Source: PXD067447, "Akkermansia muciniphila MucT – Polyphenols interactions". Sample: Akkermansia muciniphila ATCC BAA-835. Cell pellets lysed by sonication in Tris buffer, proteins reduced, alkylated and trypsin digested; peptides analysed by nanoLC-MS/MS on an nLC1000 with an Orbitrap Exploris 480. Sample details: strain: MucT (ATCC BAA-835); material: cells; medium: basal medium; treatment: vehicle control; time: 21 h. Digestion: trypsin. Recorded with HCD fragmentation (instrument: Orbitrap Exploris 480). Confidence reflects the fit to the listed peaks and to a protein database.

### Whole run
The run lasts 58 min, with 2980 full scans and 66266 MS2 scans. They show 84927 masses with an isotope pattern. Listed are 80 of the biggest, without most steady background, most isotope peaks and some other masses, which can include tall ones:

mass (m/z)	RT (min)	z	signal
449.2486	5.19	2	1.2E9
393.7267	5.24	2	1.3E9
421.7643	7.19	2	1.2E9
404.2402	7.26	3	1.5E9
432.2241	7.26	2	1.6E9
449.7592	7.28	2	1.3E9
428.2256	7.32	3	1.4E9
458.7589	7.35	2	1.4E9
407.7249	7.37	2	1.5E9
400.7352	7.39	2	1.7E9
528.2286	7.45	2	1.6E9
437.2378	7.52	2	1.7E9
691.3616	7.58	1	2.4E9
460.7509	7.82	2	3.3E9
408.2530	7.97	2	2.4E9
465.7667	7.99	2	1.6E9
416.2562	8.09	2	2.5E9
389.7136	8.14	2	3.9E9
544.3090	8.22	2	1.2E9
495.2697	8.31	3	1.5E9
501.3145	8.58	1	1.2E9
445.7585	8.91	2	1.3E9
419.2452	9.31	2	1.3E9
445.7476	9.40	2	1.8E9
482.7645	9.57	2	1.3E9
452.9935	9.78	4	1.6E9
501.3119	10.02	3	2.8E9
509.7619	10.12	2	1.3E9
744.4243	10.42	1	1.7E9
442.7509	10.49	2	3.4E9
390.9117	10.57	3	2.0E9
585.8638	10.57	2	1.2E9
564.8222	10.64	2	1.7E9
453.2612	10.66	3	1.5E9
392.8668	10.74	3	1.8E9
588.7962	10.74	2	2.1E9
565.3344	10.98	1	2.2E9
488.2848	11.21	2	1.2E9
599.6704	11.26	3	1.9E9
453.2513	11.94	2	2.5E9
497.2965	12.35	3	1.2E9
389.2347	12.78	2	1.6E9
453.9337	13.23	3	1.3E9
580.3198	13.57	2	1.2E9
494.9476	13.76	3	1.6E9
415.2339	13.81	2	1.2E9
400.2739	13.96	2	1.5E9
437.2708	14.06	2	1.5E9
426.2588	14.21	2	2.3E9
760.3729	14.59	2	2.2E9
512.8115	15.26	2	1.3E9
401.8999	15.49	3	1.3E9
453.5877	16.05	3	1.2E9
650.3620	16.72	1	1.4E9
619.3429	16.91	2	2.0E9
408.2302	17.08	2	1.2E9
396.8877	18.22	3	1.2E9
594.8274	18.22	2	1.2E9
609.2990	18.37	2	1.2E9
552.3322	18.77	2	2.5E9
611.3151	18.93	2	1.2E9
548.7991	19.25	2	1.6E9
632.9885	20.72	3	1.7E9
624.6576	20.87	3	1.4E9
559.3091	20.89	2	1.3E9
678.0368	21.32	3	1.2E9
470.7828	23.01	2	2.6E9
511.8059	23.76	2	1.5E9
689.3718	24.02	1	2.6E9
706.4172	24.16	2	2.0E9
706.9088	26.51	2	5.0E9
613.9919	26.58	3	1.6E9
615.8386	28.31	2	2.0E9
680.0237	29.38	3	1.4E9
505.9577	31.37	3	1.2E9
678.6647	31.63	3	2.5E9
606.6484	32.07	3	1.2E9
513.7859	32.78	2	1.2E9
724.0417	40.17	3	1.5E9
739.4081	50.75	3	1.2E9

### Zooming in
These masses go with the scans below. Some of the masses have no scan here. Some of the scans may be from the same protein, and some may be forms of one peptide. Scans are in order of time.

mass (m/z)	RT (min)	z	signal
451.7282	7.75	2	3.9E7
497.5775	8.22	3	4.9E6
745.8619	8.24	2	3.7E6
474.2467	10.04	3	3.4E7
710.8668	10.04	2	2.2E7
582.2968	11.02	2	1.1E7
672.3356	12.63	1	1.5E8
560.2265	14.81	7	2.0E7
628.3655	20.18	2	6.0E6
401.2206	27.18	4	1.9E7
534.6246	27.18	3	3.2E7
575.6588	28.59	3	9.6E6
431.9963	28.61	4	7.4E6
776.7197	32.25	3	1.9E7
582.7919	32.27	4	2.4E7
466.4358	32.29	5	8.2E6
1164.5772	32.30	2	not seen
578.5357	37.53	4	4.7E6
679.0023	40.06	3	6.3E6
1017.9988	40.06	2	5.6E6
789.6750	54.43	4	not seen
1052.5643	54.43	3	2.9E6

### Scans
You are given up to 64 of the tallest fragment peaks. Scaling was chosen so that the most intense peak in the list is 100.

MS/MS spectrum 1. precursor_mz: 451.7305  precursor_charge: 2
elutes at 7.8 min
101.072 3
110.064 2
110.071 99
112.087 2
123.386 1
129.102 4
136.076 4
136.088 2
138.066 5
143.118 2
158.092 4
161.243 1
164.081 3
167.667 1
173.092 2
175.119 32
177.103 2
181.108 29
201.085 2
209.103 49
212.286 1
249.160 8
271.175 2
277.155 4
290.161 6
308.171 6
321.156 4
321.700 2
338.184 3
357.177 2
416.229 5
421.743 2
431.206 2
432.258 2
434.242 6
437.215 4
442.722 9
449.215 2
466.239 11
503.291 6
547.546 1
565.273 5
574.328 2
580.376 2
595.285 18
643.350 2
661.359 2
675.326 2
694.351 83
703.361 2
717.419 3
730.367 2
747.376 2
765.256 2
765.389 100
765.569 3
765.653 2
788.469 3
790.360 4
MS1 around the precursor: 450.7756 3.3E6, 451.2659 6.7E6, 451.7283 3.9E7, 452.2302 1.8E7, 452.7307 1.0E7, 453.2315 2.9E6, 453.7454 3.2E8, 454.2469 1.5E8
Proposed sequence: HAVEQYR
Assignment confidence: 0.99
Could also be: nothing close
Fragment assignments: 765.389 (y(6)) | 110.071 (immonium H) | 694.351 (y(5)) | 209.103 (b(2)) | 175.119 (y(1)) | 181.108 (a(2)) | 595.285 (y(4)) | 466.239 (y(3)) | 442.722 (prec-H2O++) | 290.161 (b(3)-H2O) | 308.171 (b(3)) | 565.273 (b(5)) | 321.156 (y(2)-NH3) | 158.092 (y(1)-NH3) | 136.076 (immonium Y) | 437.215 (b(4)) | 338.184 (y(2)) | 101.072 (immonium Q) | 357.177 (internal VEQ) | 112.087 (immonium R-NH3) | 449.215 (y(3)-NH3) | 747.376 (y(6)-H2O)

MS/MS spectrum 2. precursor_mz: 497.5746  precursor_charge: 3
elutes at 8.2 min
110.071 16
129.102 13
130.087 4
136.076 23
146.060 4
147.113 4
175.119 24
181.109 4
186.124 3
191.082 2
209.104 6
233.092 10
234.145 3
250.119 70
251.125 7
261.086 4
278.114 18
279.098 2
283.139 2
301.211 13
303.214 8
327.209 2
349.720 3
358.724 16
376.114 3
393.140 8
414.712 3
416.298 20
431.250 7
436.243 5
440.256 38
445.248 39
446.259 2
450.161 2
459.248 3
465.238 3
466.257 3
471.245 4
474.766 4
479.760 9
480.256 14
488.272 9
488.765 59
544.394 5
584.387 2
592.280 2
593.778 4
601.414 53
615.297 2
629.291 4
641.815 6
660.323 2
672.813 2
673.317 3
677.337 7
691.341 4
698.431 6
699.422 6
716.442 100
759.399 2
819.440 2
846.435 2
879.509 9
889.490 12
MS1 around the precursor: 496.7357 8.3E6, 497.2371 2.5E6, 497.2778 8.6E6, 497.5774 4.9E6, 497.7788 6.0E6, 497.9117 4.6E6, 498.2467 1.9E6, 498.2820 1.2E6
Proposed sequence: HAVEQYRAQCASK
Assignment confidence: 0.90
Could also be: nothing close
Fragment assignments: 136.076 (immonium Y) | 110.071 (immonium H) | 129.102 (y(1)-H2O) | 677.337 (y(12)++) | 209.104 (b(2)) | 641.815 (y(11)++) | 629.291 (b(11)++) | 147.113 (y(1)) | 593.778 (b(10)++) | 130.087 (y(1)-NH3) | 181.109 (a(2)) | 234.145 (y(2)) | 673.317 (b(12)++ iso1) | 672.813 (b(12)++) | 283.139 (b(5)++) | 592.280 (y(10)++)

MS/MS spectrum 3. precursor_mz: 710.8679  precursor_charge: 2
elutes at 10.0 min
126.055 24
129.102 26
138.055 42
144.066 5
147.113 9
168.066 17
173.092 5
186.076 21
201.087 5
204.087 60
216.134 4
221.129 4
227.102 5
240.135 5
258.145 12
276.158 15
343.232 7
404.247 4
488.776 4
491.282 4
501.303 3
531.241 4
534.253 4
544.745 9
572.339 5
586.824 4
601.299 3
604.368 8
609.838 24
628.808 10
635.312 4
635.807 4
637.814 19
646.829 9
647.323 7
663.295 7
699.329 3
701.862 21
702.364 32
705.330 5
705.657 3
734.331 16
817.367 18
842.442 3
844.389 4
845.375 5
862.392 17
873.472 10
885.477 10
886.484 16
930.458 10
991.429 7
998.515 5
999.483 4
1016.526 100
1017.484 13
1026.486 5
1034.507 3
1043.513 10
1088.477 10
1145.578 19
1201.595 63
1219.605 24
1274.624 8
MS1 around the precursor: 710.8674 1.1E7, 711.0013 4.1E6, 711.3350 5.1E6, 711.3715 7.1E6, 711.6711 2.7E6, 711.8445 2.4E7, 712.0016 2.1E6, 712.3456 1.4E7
Proposed sequence: SDLERTDLSKEK
Assignment confidence: 0.99
Could also be: nothing close
Fragment assignments: 702.364 (prec-H2O++ iso1) | 129.102 (y(1)-H2O) | 609.838 (y(10)++) | 701.862 (prec-H2O++) | 637.814 (b(11)++) | 1145.578 (b(10)) | 817.367 (b(7)) | 276.158 (y(2)) | 1017.484 (b(9)) | 258.145 (y(2)-H2O) | 930.458 (b(8)) | 628.808 (b(11)-H2O++) | 147.113 (y(1)) | 604.368 (y(5)) | 1274.624 (b(11)) | 491.282 (y(4)) | 999.483 (b(9)-H2O) | 404.247 (y(3)) | 488.776 (y(8)++) | 601.299 (b(5))
Probably mixed in: AEIDREKSNPEQAEEETR, 3+, precursor 711.00. Ions: 201.087 (b(2)) | 534.253 (y(4)) | 663.295 (y(5)) | 734.331 (y(6)) | 842.442 (b(7)) | 862.392 (y(7)) | 991.429 (y(8)) | 1043.513 (b(9))

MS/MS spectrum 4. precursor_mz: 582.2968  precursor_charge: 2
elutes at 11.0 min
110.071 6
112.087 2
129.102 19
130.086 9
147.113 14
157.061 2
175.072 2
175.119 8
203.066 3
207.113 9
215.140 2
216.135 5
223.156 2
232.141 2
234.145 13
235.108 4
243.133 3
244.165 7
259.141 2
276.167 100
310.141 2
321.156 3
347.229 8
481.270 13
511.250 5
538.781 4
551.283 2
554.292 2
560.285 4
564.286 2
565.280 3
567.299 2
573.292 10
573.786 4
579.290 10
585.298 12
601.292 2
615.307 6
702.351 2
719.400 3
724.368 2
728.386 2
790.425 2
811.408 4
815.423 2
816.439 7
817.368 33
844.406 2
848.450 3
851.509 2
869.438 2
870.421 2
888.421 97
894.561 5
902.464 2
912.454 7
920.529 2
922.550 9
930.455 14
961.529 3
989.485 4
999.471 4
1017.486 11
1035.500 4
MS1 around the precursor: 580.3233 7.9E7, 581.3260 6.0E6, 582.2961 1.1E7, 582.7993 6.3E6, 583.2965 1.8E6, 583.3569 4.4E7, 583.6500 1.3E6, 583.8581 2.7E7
Compared with scan 3, the neutral mass is about 257.14 Da lighter. Recurring here: scan 3's b(5), b(7), b(8), b(9) and y(1). Shifted by that mass, divided by the ion's charge: scan 3's y(4) to 234.145 (y(2) here), y(5) to 347.229 (y(3) here), y(10)++ to 481.270 (y(8)++ here).
Proposed sequence: SDLERTDLSK
Assignment confidence: 0.90
Could also be: nothing close
Fragment assignments: 817.368 (b(7)) | 129.102 (y(1)-H2O) | 147.113 (y(1)) | 930.455 (b(8)) | 234.145 (y(2)) | 481.270 (y(8)++) | 1017.486 (b(9)) | 573.292 (prec-H2O++) | 130.086 (y(1)-NH3) | 347.229 (y(3)) | 912.454 (b(8)-H2O) | 216.135 (y(2)-H2O) | 989.485 (a(9)) | 573.786 (prec-NH3++) | 538.781 (y(9)++) | 999.471 (b(9)-H2O) | 848.450 (y(7)) | 961.529 (y(8)) | 203.066 (b(2)) | 719.400 (y(6)) | 175.072 (a(2)) | 112.087 (immonium R-NH3) | 702.351 (b(6)) | 601.292 (b(5))

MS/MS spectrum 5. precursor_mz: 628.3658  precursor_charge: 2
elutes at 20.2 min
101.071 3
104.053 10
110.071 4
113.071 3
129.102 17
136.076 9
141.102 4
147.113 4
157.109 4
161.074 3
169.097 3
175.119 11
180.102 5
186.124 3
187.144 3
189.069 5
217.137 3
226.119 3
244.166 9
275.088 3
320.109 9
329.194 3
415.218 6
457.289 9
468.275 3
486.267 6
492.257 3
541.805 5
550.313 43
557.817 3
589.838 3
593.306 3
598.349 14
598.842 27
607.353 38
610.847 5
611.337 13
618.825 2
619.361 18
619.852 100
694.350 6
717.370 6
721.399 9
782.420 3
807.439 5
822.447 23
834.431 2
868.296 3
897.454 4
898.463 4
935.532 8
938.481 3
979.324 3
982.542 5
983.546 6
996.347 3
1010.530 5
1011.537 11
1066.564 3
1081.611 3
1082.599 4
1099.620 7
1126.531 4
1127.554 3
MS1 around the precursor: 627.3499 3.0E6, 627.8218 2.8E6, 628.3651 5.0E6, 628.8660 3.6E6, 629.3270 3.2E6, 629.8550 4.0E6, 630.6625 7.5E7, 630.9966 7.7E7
Proposed sequence: RPLRQWMLR
Assignment confidence: 0.65
Could also be: another sequence or form, 0.35
Fragment assignments: 619.852 (prec-NH3++) | 550.313 (y(8)++) | 619.361 (prec-H2O++) | 175.119 (y(1)) | 104.053 (immonium M) | 1099.620 (y(8)) | 541.805 (y(8)-NH3++) | 157.109 (y(1)-H2O) | 1082.599 (y(8)-NH3) | 101.071 (immonium Q) | 1081.611 (b(8))
Probably mixed in: GMMLTTYPGRK, 2+, precursor 627.82. Ions: 147.113 (y(1)) | 189.069 (b(2)) | 320.109 (b(3)) | 457.289 (y(4)) | 721.399 (y(6)) | 822.447 (y(7)) | 935.532 (y(8)) | 1066.564 (y(9))

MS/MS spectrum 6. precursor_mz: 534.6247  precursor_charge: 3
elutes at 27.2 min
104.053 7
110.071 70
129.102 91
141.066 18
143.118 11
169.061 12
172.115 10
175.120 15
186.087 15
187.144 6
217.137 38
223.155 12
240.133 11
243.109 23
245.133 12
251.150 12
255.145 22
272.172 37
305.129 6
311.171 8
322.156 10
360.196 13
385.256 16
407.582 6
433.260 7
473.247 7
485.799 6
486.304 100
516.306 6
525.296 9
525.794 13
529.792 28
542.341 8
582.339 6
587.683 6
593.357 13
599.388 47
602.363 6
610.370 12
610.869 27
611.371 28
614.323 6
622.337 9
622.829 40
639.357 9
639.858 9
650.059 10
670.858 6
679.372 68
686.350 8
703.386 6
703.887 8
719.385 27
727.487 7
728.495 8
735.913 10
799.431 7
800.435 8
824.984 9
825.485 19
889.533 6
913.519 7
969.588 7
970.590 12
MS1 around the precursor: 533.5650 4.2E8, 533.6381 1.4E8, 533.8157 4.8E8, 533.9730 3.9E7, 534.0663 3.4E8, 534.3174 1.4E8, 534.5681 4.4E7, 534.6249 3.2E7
Proposed sequence: MILWLEENGKGRR
Assignment confidence: 0.99
Could also be: nothing close
Fragment assignments: 679.372 (y(11)++) | 622.829 (y(10)++) | 217.137 (a(2)) | 529.792 (y(9)++) | 175.120 (y(1)) | 245.133 (b(2)) | 735.913 (y(12)++) | 473.247 (y(8)++) | 104.053 (immonium M) | 670.858 (y(11)-NH3++) | 614.323 (y(10)-NH3++)
Probably mixed in: ANGLKSDLIHINQKLTIPR, 4+, precursor 533.57. Ions: 186.087 (b(2)) | 243.109 (b(3)) | 272.172 (y(2)) | 385.256 (y(3)) | 486.304 (y(4)) | 599.388 (y(5)) | 686.350 (b(7)) | 727.487 (y(6)) | 799.431 (b(8)) | 969.588 (y(8))

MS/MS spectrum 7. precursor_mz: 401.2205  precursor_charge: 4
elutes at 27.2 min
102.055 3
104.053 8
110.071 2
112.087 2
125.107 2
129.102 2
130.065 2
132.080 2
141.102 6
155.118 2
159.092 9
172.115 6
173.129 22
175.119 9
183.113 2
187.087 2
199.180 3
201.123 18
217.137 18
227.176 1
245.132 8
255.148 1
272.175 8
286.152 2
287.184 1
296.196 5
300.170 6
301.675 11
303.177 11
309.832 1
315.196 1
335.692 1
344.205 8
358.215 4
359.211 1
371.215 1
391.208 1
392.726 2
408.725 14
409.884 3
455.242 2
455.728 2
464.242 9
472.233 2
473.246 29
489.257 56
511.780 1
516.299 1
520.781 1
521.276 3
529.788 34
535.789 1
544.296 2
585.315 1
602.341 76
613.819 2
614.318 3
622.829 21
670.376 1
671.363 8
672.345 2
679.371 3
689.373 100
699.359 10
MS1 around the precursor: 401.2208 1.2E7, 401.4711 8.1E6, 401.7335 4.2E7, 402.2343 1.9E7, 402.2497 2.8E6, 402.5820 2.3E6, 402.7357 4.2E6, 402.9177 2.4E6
Same neutral mass as scan 6, in a different charge state and at about the same time. Shared peaks include scan 6's b(2), y(1), y(8)++, y(9)++, y(10)++ and y(11)++.
Proposed sequence: MILWLEENGKGRR
Assignment confidence: 0.99
Could also be: nothing close
Fragment assignments: 529.788 (y(9)++) | 473.246 (y(8)++) | 622.829 (y(10)++) | 217.137 (a(2)) | 408.725 (y(7)++) | 175.119 (y(1)) | 159.092 (immonium W) | 464.242 (y(8)-H2O++) | 245.132 (b(2)) | 104.053 (immonium M) | 344.205 (y(6)++) | 358.215 (b(3)) | 102.055 (immonium E) | 614.318 (y(10)-NH3++) | 521.276 (y(9)-NH3++) | 679.371 (y(11)++) | 544.296 (b(4)) | 613.819 (y(10)-H2O++) | 112.087 (immonium R-NH3) | 287.184 (y(5)++) | 670.376 (y(6)-NH3) | 371.215 (y(3)-NH3) | 335.692 (y(6)-NH3++) | 520.781 (y(9)-H2O++) | 516.299 (a(4))

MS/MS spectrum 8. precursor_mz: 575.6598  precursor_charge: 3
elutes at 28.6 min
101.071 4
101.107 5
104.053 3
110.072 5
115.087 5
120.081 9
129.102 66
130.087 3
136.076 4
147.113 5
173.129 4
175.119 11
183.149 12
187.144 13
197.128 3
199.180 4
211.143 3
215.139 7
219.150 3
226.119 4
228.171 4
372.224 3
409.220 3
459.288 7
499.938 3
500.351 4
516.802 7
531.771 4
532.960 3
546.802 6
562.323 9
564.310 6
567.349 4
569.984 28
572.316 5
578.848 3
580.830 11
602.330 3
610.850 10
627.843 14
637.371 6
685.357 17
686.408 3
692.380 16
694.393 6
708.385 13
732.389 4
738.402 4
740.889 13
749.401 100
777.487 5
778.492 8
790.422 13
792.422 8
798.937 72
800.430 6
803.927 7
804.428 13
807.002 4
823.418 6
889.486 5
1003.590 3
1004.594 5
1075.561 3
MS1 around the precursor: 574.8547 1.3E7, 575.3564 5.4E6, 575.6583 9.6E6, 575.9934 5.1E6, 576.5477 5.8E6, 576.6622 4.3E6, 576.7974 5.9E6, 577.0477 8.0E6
Proposed sequence: KVNYKLRDWLFSR
Assignment confidence: 0.99
Could also be: nothing close
Fragment assignments: 749.401 (y(11)++) | 798.937 (y(12)++) | 569.984 (prec-NH3+++) | 692.380 (y(10)++) | 708.385 (y(5)) | 790.422 (y(12)-NH3++) | 740.889 (y(11)-NH3++) | 175.119 (y(1)) | 610.850 (y(9)++) | 120.081 (immonium F) | 823.418 (y(6)) | 546.802 (y(8)++) | 101.107 (a(1)) | 136.076 (immonium Y) | 228.171 (b(2)) | 211.143 (b(2)-NH3) | 532.960 (y(12)+++) | 409.220 (y(3)) | 602.330 (b(9)++) | 499.938 (y(11)+++) | 1075.561 (y(8)-NH3)

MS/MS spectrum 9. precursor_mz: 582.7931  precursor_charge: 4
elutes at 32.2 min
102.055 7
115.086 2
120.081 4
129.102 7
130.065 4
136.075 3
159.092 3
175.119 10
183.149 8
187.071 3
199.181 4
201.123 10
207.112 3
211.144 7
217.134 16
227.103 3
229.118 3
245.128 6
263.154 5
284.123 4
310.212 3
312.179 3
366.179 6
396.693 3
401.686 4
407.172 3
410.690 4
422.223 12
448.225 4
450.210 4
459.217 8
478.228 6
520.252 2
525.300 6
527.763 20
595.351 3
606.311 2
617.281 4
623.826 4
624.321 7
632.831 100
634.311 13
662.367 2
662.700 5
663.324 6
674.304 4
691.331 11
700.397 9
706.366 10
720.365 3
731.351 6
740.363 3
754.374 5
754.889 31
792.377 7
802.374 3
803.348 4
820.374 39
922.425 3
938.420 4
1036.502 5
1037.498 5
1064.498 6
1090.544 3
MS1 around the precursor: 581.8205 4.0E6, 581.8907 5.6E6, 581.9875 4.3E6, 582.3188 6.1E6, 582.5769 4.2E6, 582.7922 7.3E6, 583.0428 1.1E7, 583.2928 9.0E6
Proposed sequence: QRYWGEPFPIVWEDGRHR
Assignment confidence: 0.99
Could also be: nothing close
Fragment assignments: 632.831 (y(10)++) | 820.374 (b(6)) | 754.889 (y(12)++) | 527.763 (y(8)++) | 217.134 (internal PF-CO) | 634.311 (b(4)) | 422.223 (y(10)+++) | 691.331 (b(5)) | 706.366 (y(11)++) | 175.119 (y(1)) | 183.149 (internal PI-CO) | 459.217 (b(7)++) | 792.377 (a(6)) | 624.321 (y(10)-NH3++) | 211.144 (internal PI) | 102.055 (immonium E) | 478.228 (y(7)++) | 245.128 (internal PF) | 1064.498 (b(8)) | 525.300 (y(4)) | 263.154 (y(4)++) | 1037.498 (y(8)-NH3) | 1036.502 (y(8)-H2O) | 617.281 (b(4)-NH3) | 120.081 (immonium F) | 803.348 (b(6)-NH3) | 674.304 (b(5)-NH3) | 623.826 (y(10)-H2O++) | 410.690 (b(6)++) | 450.210 (b(7)-H2O++) | 401.686 (b(6)-H2O++) | 284.123 (internal GEP) | 938.420 (y(7)-NH3) | 740.363 (internal PIVWED) | 407.172 (internal YWG) | 227.103 (internal EP) | 310.212 (internal PIV) | 187.071 (internal GE) | 136.075 (immonium Y) | 922.425 (b(15)-NH3++) | 159.092 (immonium W) | 312.179 (y(2)) | 606.311 (a(4))

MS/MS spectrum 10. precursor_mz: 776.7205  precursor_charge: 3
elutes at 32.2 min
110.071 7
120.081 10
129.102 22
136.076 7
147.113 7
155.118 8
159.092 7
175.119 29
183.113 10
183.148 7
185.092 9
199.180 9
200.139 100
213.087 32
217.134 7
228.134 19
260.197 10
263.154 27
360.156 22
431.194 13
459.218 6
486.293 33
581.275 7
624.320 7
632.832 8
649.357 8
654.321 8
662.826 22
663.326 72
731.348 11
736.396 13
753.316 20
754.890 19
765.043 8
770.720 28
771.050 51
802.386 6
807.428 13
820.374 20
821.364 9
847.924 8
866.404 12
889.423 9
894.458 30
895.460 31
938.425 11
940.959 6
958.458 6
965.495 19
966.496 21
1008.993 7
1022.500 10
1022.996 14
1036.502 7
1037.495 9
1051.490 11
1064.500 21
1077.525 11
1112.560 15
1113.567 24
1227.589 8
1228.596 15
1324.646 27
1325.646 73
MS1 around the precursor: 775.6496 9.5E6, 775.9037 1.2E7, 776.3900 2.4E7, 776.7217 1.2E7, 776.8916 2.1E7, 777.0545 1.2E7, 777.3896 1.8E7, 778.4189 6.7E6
The same neutral mass as scan 9, at another charge and at about the same time. The peaks in common include scan 9's b(6), b(7)++, b(8), y(1), y(4)++, y(10)++ and y(12)++.
Proposed sequence: QRYWGEPFPIVWEDGRHR
Assignment confidence: 0.99
Could also be: nothing close
Fragment assignments: 771.050 (prec-NH3+++) | 175.119 (y(1)) | 770.720 (prec-H2O+++) | 263.154 (y(4)++) | 1064.500 (b(8)) | 820.374 (b(6)) | 754.890 (y(12)++) | 1022.996 (y(16)++ iso1) | 431.194 (internal GEPF) | 1077.525 (b(17)++) | 938.425 (y(7)-NH3) | 120.081 (immonium F) | 1022.500 (y(16)++) | 1037.495 (y(8)-NH3) | 632.832 (y(10)++) | 847.924 (y(14)++) | 1036.502 (y(8)-H2O) | 110.071 (immonium H) | 1008.993 (b(16)++) | 159.092 (immonium W) | 581.275 (b(9)++) | 136.076 (immonium Y) | 624.320 (y(10)-NH3++) | 459.218 (b(7)++) | 940.959 (y(15)++)

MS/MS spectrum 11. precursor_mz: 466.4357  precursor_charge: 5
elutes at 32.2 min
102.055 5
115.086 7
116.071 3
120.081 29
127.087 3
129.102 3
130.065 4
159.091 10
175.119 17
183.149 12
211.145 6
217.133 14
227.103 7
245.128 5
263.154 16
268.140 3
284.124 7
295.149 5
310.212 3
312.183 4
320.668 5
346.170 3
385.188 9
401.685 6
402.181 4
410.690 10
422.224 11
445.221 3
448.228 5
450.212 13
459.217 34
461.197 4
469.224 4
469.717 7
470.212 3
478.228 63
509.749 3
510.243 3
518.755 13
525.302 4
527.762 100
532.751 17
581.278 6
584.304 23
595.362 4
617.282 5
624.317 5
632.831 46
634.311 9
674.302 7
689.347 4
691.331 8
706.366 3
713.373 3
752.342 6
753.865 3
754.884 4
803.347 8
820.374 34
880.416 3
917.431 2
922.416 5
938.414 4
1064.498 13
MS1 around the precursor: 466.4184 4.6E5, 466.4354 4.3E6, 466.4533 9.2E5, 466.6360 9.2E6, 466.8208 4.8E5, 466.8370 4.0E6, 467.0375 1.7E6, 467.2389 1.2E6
Same neutral mass as scan 9, at another charge and at about the same time. Recurring here: that scan's y(1), y(4), y(4)++, y(7)++, y(8)++, y(10)++, y(10)+++ and y(11)++.
Proposed sequence: QRYWGEPFPIVWEDGRHR
Assignment confidence: 0.99
Could also be: nothing close
Fragment assignments: 527.762 (y(8)++) | 478.228 (y(7)++) | 632.831 (y(10)++) | 459.217 (b(7)++) | 820.374 (b(6)) | 120.081 (immonium F) | 584.304 (y(9)++) | 175.119 (y(1)) | 532.751 (b(8)++) | 263.154 (y(4)++) | 217.133 (internal PF-CO) | 1064.498 (b(8)) | 518.755 (y(8)-H2O++) | 450.212 (b(7)-H2O++) | 183.149 (internal PI-CO) | 422.224 (y(10)+++) | 410.690 (b(6)++) | 159.091 (immonium W) | 385.188 (y(6)++) | 634.311 (b(4)) | 691.331 (b(5)) | 803.347 (b(6)-NH3) | 284.124 (internal GEP) | 469.717 (y(7)-NH3++) | 674.302 (b(5)-NH3) | 227.103 (internal EP) | 752.342 (y(6)-NH3) | 581.278 (b(9)++) | 211.145 (internal PI) | 401.685 (b(6)-H2O++) | 320.668 (y(5)++) | 624.317 (y(10)-NH3++) | 102.055 (immonium E) | 295.149 (y(2)-NH3) | 617.282 (b(4)-NH3) | 448.228 (b(3)) | 245.128 (internal PF) | 525.302 (y(4)) | 469.224 (y(7)-H2O++) | 402.181 (b(6)-NH3++) | 346.170 (b(5)++) | 268.140 (b(2)-NH3) | 706.366 (y(11)++) | 310.212 (internal PIV) | 917.431 (b(7))

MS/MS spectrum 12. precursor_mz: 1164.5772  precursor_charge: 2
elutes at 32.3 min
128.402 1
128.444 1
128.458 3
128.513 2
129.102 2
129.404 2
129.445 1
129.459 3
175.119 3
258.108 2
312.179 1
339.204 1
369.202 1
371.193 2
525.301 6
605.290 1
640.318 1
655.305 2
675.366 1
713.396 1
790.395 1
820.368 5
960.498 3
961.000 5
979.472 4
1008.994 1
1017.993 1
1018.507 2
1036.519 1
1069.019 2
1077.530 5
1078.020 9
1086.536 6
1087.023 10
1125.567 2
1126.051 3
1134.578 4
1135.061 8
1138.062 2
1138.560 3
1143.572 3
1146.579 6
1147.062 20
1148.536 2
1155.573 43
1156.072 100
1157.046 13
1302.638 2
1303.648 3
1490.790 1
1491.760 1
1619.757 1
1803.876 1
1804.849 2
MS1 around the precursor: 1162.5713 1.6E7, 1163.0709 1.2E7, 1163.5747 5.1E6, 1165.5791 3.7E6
Same neutral mass as scan 10, in a different charge state and at about the same time. Shared peaks include that scan's b(6), b(16)++, b(17)++ and y(1).
Proposed sequence: QRYWGEPFPIVWEDGRHR
Assignment confidence: 0.90
Could also be: nothing close
Fragment assignments: 1156.072 (prec-NH3++) | 1155.573 (prec-H2O++) | 525.301 (y(4)) | 820.368 (b(6)) | 1077.530 (b(17)++) | 175.119 (y(1)) | 1069.019 (b(17)-NH3++) | 1008.994 (b(16)++) | 312.179 (y(2)) | 1803.876 (b(14)) | 1036.519 (y(8)-H2O) | 640.318 (y(5)) | 1490.790 (y(12)-H2O) | 1491.760 (y(12)-NH3)

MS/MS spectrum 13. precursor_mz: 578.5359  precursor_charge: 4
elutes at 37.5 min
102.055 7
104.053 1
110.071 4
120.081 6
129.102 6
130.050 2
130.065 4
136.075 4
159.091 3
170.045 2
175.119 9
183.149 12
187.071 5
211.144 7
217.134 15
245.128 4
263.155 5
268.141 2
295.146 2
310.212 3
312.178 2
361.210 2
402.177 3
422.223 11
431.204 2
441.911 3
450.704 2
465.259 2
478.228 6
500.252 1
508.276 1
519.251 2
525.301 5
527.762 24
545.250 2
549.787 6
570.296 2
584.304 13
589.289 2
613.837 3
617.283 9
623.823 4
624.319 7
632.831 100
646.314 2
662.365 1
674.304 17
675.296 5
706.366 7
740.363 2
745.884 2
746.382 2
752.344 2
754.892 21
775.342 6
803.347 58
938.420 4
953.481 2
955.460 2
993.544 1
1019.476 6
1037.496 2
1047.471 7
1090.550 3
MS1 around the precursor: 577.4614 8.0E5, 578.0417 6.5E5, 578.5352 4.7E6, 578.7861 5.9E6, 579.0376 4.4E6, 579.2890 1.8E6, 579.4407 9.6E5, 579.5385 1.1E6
Against scan 10, this peptide measures about 17.03 Da lighter. The peaks in common include that scan's y(1), y(4)++, y(10)++ and y(12)++. Moved by the same mass, divided by the ion's charge: that scan's b(6) to 803.347, b(7)++ to 450.704, b(8) to 1047.471.
Proposed sequence: (-17.03)-QRYWGEPFPIVWEDGRHR
Assignment confidence: 0.99
Could also be: nothing close
Fragment assignments: 632.831 (y(10)++) | 803.347 (b(6)) | 527.762 (y(8)++) | 754.892 (y(12)++) | 674.304 (b(5)) | 217.134 (internal PF-CO) | 584.304 (y(9)++) | 183.149 (internal PI-CO) | 422.223 (y(10)+++) | 617.283 (b(4)) | 175.119 (y(1)) | 1047.471 (b(8)) | 102.055 (immonium E) | 211.144 (internal PI) | 706.366 (y(11)++) | 624.319 (y(10)-NH3++) | 478.228 (y(7)++) | 1019.476 (a(8)) | 120.081 (immonium F) | 187.071 (internal GE) | 525.301 (y(4)) | 263.155 (y(4)++) | 245.128 (internal PF) | 623.823 (y(10)-H2O++) | 110.071 (immonium H) | 136.075 (immonium Y) | 938.420 (y(7)-NH3) | 402.177 (b(6)++) | 310.212 (internal PIV) | 159.091 (immonium W) | 1037.496 (y(8)-NH3) | 450.704 (b(7)++) | 431.204 (b(3)) | 752.344 (y(6)-NH3) | 312.178 (y(2)) | 589.289 (a(4)) | 740.363 (internal PIVWED) | 746.382 (y(12)-NH3++) | 268.141 (b(2)) | 745.884 (y(12)-H2O++) | 519.251 (y(8)-NH3++) | 646.314 (a(5)) | 508.276 (y(4)-NH3)

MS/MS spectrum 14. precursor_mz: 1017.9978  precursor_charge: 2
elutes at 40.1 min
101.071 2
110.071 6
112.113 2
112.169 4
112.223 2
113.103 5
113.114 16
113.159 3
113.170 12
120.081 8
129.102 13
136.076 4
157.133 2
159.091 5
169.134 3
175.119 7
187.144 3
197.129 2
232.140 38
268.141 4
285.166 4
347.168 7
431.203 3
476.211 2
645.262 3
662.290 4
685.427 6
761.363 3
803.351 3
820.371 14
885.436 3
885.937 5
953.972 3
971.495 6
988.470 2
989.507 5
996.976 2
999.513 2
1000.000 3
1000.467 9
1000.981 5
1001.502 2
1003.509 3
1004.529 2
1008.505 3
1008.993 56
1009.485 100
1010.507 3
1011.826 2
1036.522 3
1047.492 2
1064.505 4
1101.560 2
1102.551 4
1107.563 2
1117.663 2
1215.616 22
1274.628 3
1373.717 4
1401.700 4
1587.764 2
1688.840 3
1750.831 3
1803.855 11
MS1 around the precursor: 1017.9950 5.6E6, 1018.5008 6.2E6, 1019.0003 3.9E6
Against scan 10, this peptide measures about 293.16 Da lighter. Recurring here: that scan's b(6), b(8) and y(1).
Proposed sequence: QRYWGEPFPIVWEDGR
Assignment confidence: 0.99
Could also be: nothing close
Fragment assignments: 1009.485 (prec-NH3++) | 1008.993 (prec-H2O++) | 232.140 (y(2)) | 1215.616 (y(10)) | 820.371 (b(6)) | 1803.855 (b(14)) | 120.081 (immonium F) | 347.168 (y(3)) | 175.119 (y(1)) | 971.495 (y(8)) | 159.091 (immonium W) | 1373.717 (b(11)) | 1064.505 (b(8)) | 136.076 (immonium Y) | 662.290 (y(5)) | 1401.700 (y(12)) | 285.166 (b(2)) | 268.141 (b(2)-NH3) | 431.203 (b(3)-NH3) | 761.363 (y(6)) | 1274.628 (b(10)) | 803.351 (b(6)-NH3) | 1750.831 (y(14)) | 953.972 (y(15)++) | 645.262 (y(5)-NH3) | 1688.840 (b(13)) | 101.071 (a(1)) | 476.211 (y(4)) | 1587.764 (y(13))

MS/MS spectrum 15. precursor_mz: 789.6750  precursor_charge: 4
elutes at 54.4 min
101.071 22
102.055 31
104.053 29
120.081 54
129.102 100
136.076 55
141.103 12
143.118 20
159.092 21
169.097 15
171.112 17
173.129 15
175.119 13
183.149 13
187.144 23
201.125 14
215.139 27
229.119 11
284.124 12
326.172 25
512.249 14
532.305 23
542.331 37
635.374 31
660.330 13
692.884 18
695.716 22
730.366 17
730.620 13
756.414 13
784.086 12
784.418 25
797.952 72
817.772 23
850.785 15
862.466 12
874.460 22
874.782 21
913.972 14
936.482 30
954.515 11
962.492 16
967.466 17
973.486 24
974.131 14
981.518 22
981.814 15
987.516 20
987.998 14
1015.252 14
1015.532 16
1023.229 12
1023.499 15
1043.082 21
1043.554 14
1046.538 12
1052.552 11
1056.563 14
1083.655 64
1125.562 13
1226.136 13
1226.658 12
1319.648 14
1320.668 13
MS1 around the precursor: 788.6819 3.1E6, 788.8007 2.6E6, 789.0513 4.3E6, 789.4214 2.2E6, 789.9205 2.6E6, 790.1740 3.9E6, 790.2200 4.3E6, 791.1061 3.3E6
Proposed sequence: ITDYAERLIDELEPLDWPESIKLLQR
Assignment confidence: 0.90
Could also be: nothing close
Fragment assignments: 797.952 (y(13)++) | 1083.655 (y(9)) | 136.076 (immonium Y) | 542.331 (y(9)++) | 102.055 (immonium E) | 635.374 (y(10)++) | 215.139 (b(2)) | 326.172 (internal PLD) | 532.305 (y(13)+++) | 187.144 (a(2)) | 101.071 (immonium Q) | 159.092 (immonium W) | 692.884 (y(11)++) | 962.492 (b(8)) | 512.249 (internal PLDW) | 1319.648 (b(11)) | 175.119 (y(1)) | 660.330 (b(11)++) | 862.466 (y(14)++)

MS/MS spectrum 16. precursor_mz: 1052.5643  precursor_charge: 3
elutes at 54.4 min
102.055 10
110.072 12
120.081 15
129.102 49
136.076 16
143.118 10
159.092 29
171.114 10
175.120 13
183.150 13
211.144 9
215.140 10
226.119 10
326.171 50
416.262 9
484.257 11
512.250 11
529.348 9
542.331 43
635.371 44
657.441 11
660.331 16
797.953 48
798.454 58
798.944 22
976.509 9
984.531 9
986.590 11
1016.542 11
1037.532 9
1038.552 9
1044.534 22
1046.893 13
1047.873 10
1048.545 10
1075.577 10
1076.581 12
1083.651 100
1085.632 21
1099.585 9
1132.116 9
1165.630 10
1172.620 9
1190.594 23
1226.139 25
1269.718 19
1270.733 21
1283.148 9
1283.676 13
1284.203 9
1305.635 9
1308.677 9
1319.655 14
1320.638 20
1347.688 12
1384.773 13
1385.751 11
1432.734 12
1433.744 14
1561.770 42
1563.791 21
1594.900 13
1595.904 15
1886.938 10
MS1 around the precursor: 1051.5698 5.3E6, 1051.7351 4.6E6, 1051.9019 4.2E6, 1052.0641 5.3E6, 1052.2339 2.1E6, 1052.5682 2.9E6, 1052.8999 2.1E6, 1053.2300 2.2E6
Same neutral mass as scan 15, in a different charge state and at about the same time. Recurring here: that scan's b(2), b(11), b(11)++, y(1), y(9), y(9)++, y(10)++ and y(13)++.
Proposed sequence: ITDYAERLIDELEPLDWPESIKLLQR
Assignment confidence: 0.99
Could also be: nothing close
Fragment assignments: 1083.651 (y(9)) | 798.454 (y(13)++ iso1) | 326.171 (internal PLD) | 797.953 (y(13)++) | 635.371 (y(10)++) | 542.331 (y(9)++) | 1561.770 (b(13)) | 159.092 (immonium W) | 1190.594 (b(10)) | 1269.718 (y(10)) | 660.331 (b(11)++) | 136.076 (immonium Y) | 1595.904 (y(13) iso1) | 1433.744 (b(12) iso1) | 1319.655 (b(11)) | 1046.893 (prec-NH3+++) | 175.120 (y(1)) | 1594.900 (y(13)) | 183.150 (internal PL-CO) | 1384.773 (y(11)) | 1076.581 (b(9) iso1) | 1432.734 (b(12)) | 657.441 (y(5)) | 512.250 (internal PLDW) | 986.590 (y(8)) | 102.055 (immonium E) | 215.140 (b(2)) | 1075.577 (b(9)) | 1886.938 (b(16)) | 529.348 (y(4)) | 416.262 (y(3)) | 211.144 (internal PL) | 1305.635 (b(22)-NH3++)

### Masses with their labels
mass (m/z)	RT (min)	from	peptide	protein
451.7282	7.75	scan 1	HAVEQYR	leuS
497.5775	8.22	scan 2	HAVEQYRAQCASK	leuS
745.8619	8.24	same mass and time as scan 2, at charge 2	HAVEQYRAQCASK	leuS
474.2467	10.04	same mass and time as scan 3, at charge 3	SDLERTDLSKEK	leuS
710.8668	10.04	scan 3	SDLERTDLSKEK	leuS
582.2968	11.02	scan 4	SDLERTDLSK	leuS
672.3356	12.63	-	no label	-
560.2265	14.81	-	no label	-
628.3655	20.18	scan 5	RPLRQWMLR (uncertain)	leuS, if the peptide is right
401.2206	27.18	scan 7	MILWLEENGKGRR	leuS
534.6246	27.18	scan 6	MILWLEENGKGRR	leuS
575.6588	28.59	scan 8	KVNYKLRDWLFSR	leuS
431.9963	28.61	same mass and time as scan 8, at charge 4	KVNYKLRDWLFSR	leuS
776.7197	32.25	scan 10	QRYWGEPFPIVWEDGRHR	leuS
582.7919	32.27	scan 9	QRYWGEPFPIVWEDGRHR	leuS
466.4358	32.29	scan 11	QRYWGEPFPIVWEDGRHR	leuS
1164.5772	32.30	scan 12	QRYWGEPFPIVWEDGRHR	leuS
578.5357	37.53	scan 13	(-17.03)-QRYWGEPFPIVWEDGRHR	leuS
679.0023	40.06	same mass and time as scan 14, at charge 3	QRYWGEPFPIVWEDGR	leuS
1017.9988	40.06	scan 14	QRYWGEPFPIVWEDGR	leuS
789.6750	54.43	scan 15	ITDYAERLIDELEPLDWPESIKLLQR	leuS
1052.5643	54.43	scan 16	ITDYAERLIDELEPLDWPESIKLLQR	leuS

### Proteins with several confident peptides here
- Scans 1, 2, 3, 4, 6, 7, 8, 9, 10, 11, 12, 13, 14, 15 and 16: 9 peptides of Leucine--tRNA ligase (leuS, B2UM29). These scans cover residues 231-256, 311-335 and 432-475 of its 857 residues. Scan 5 may belong here too.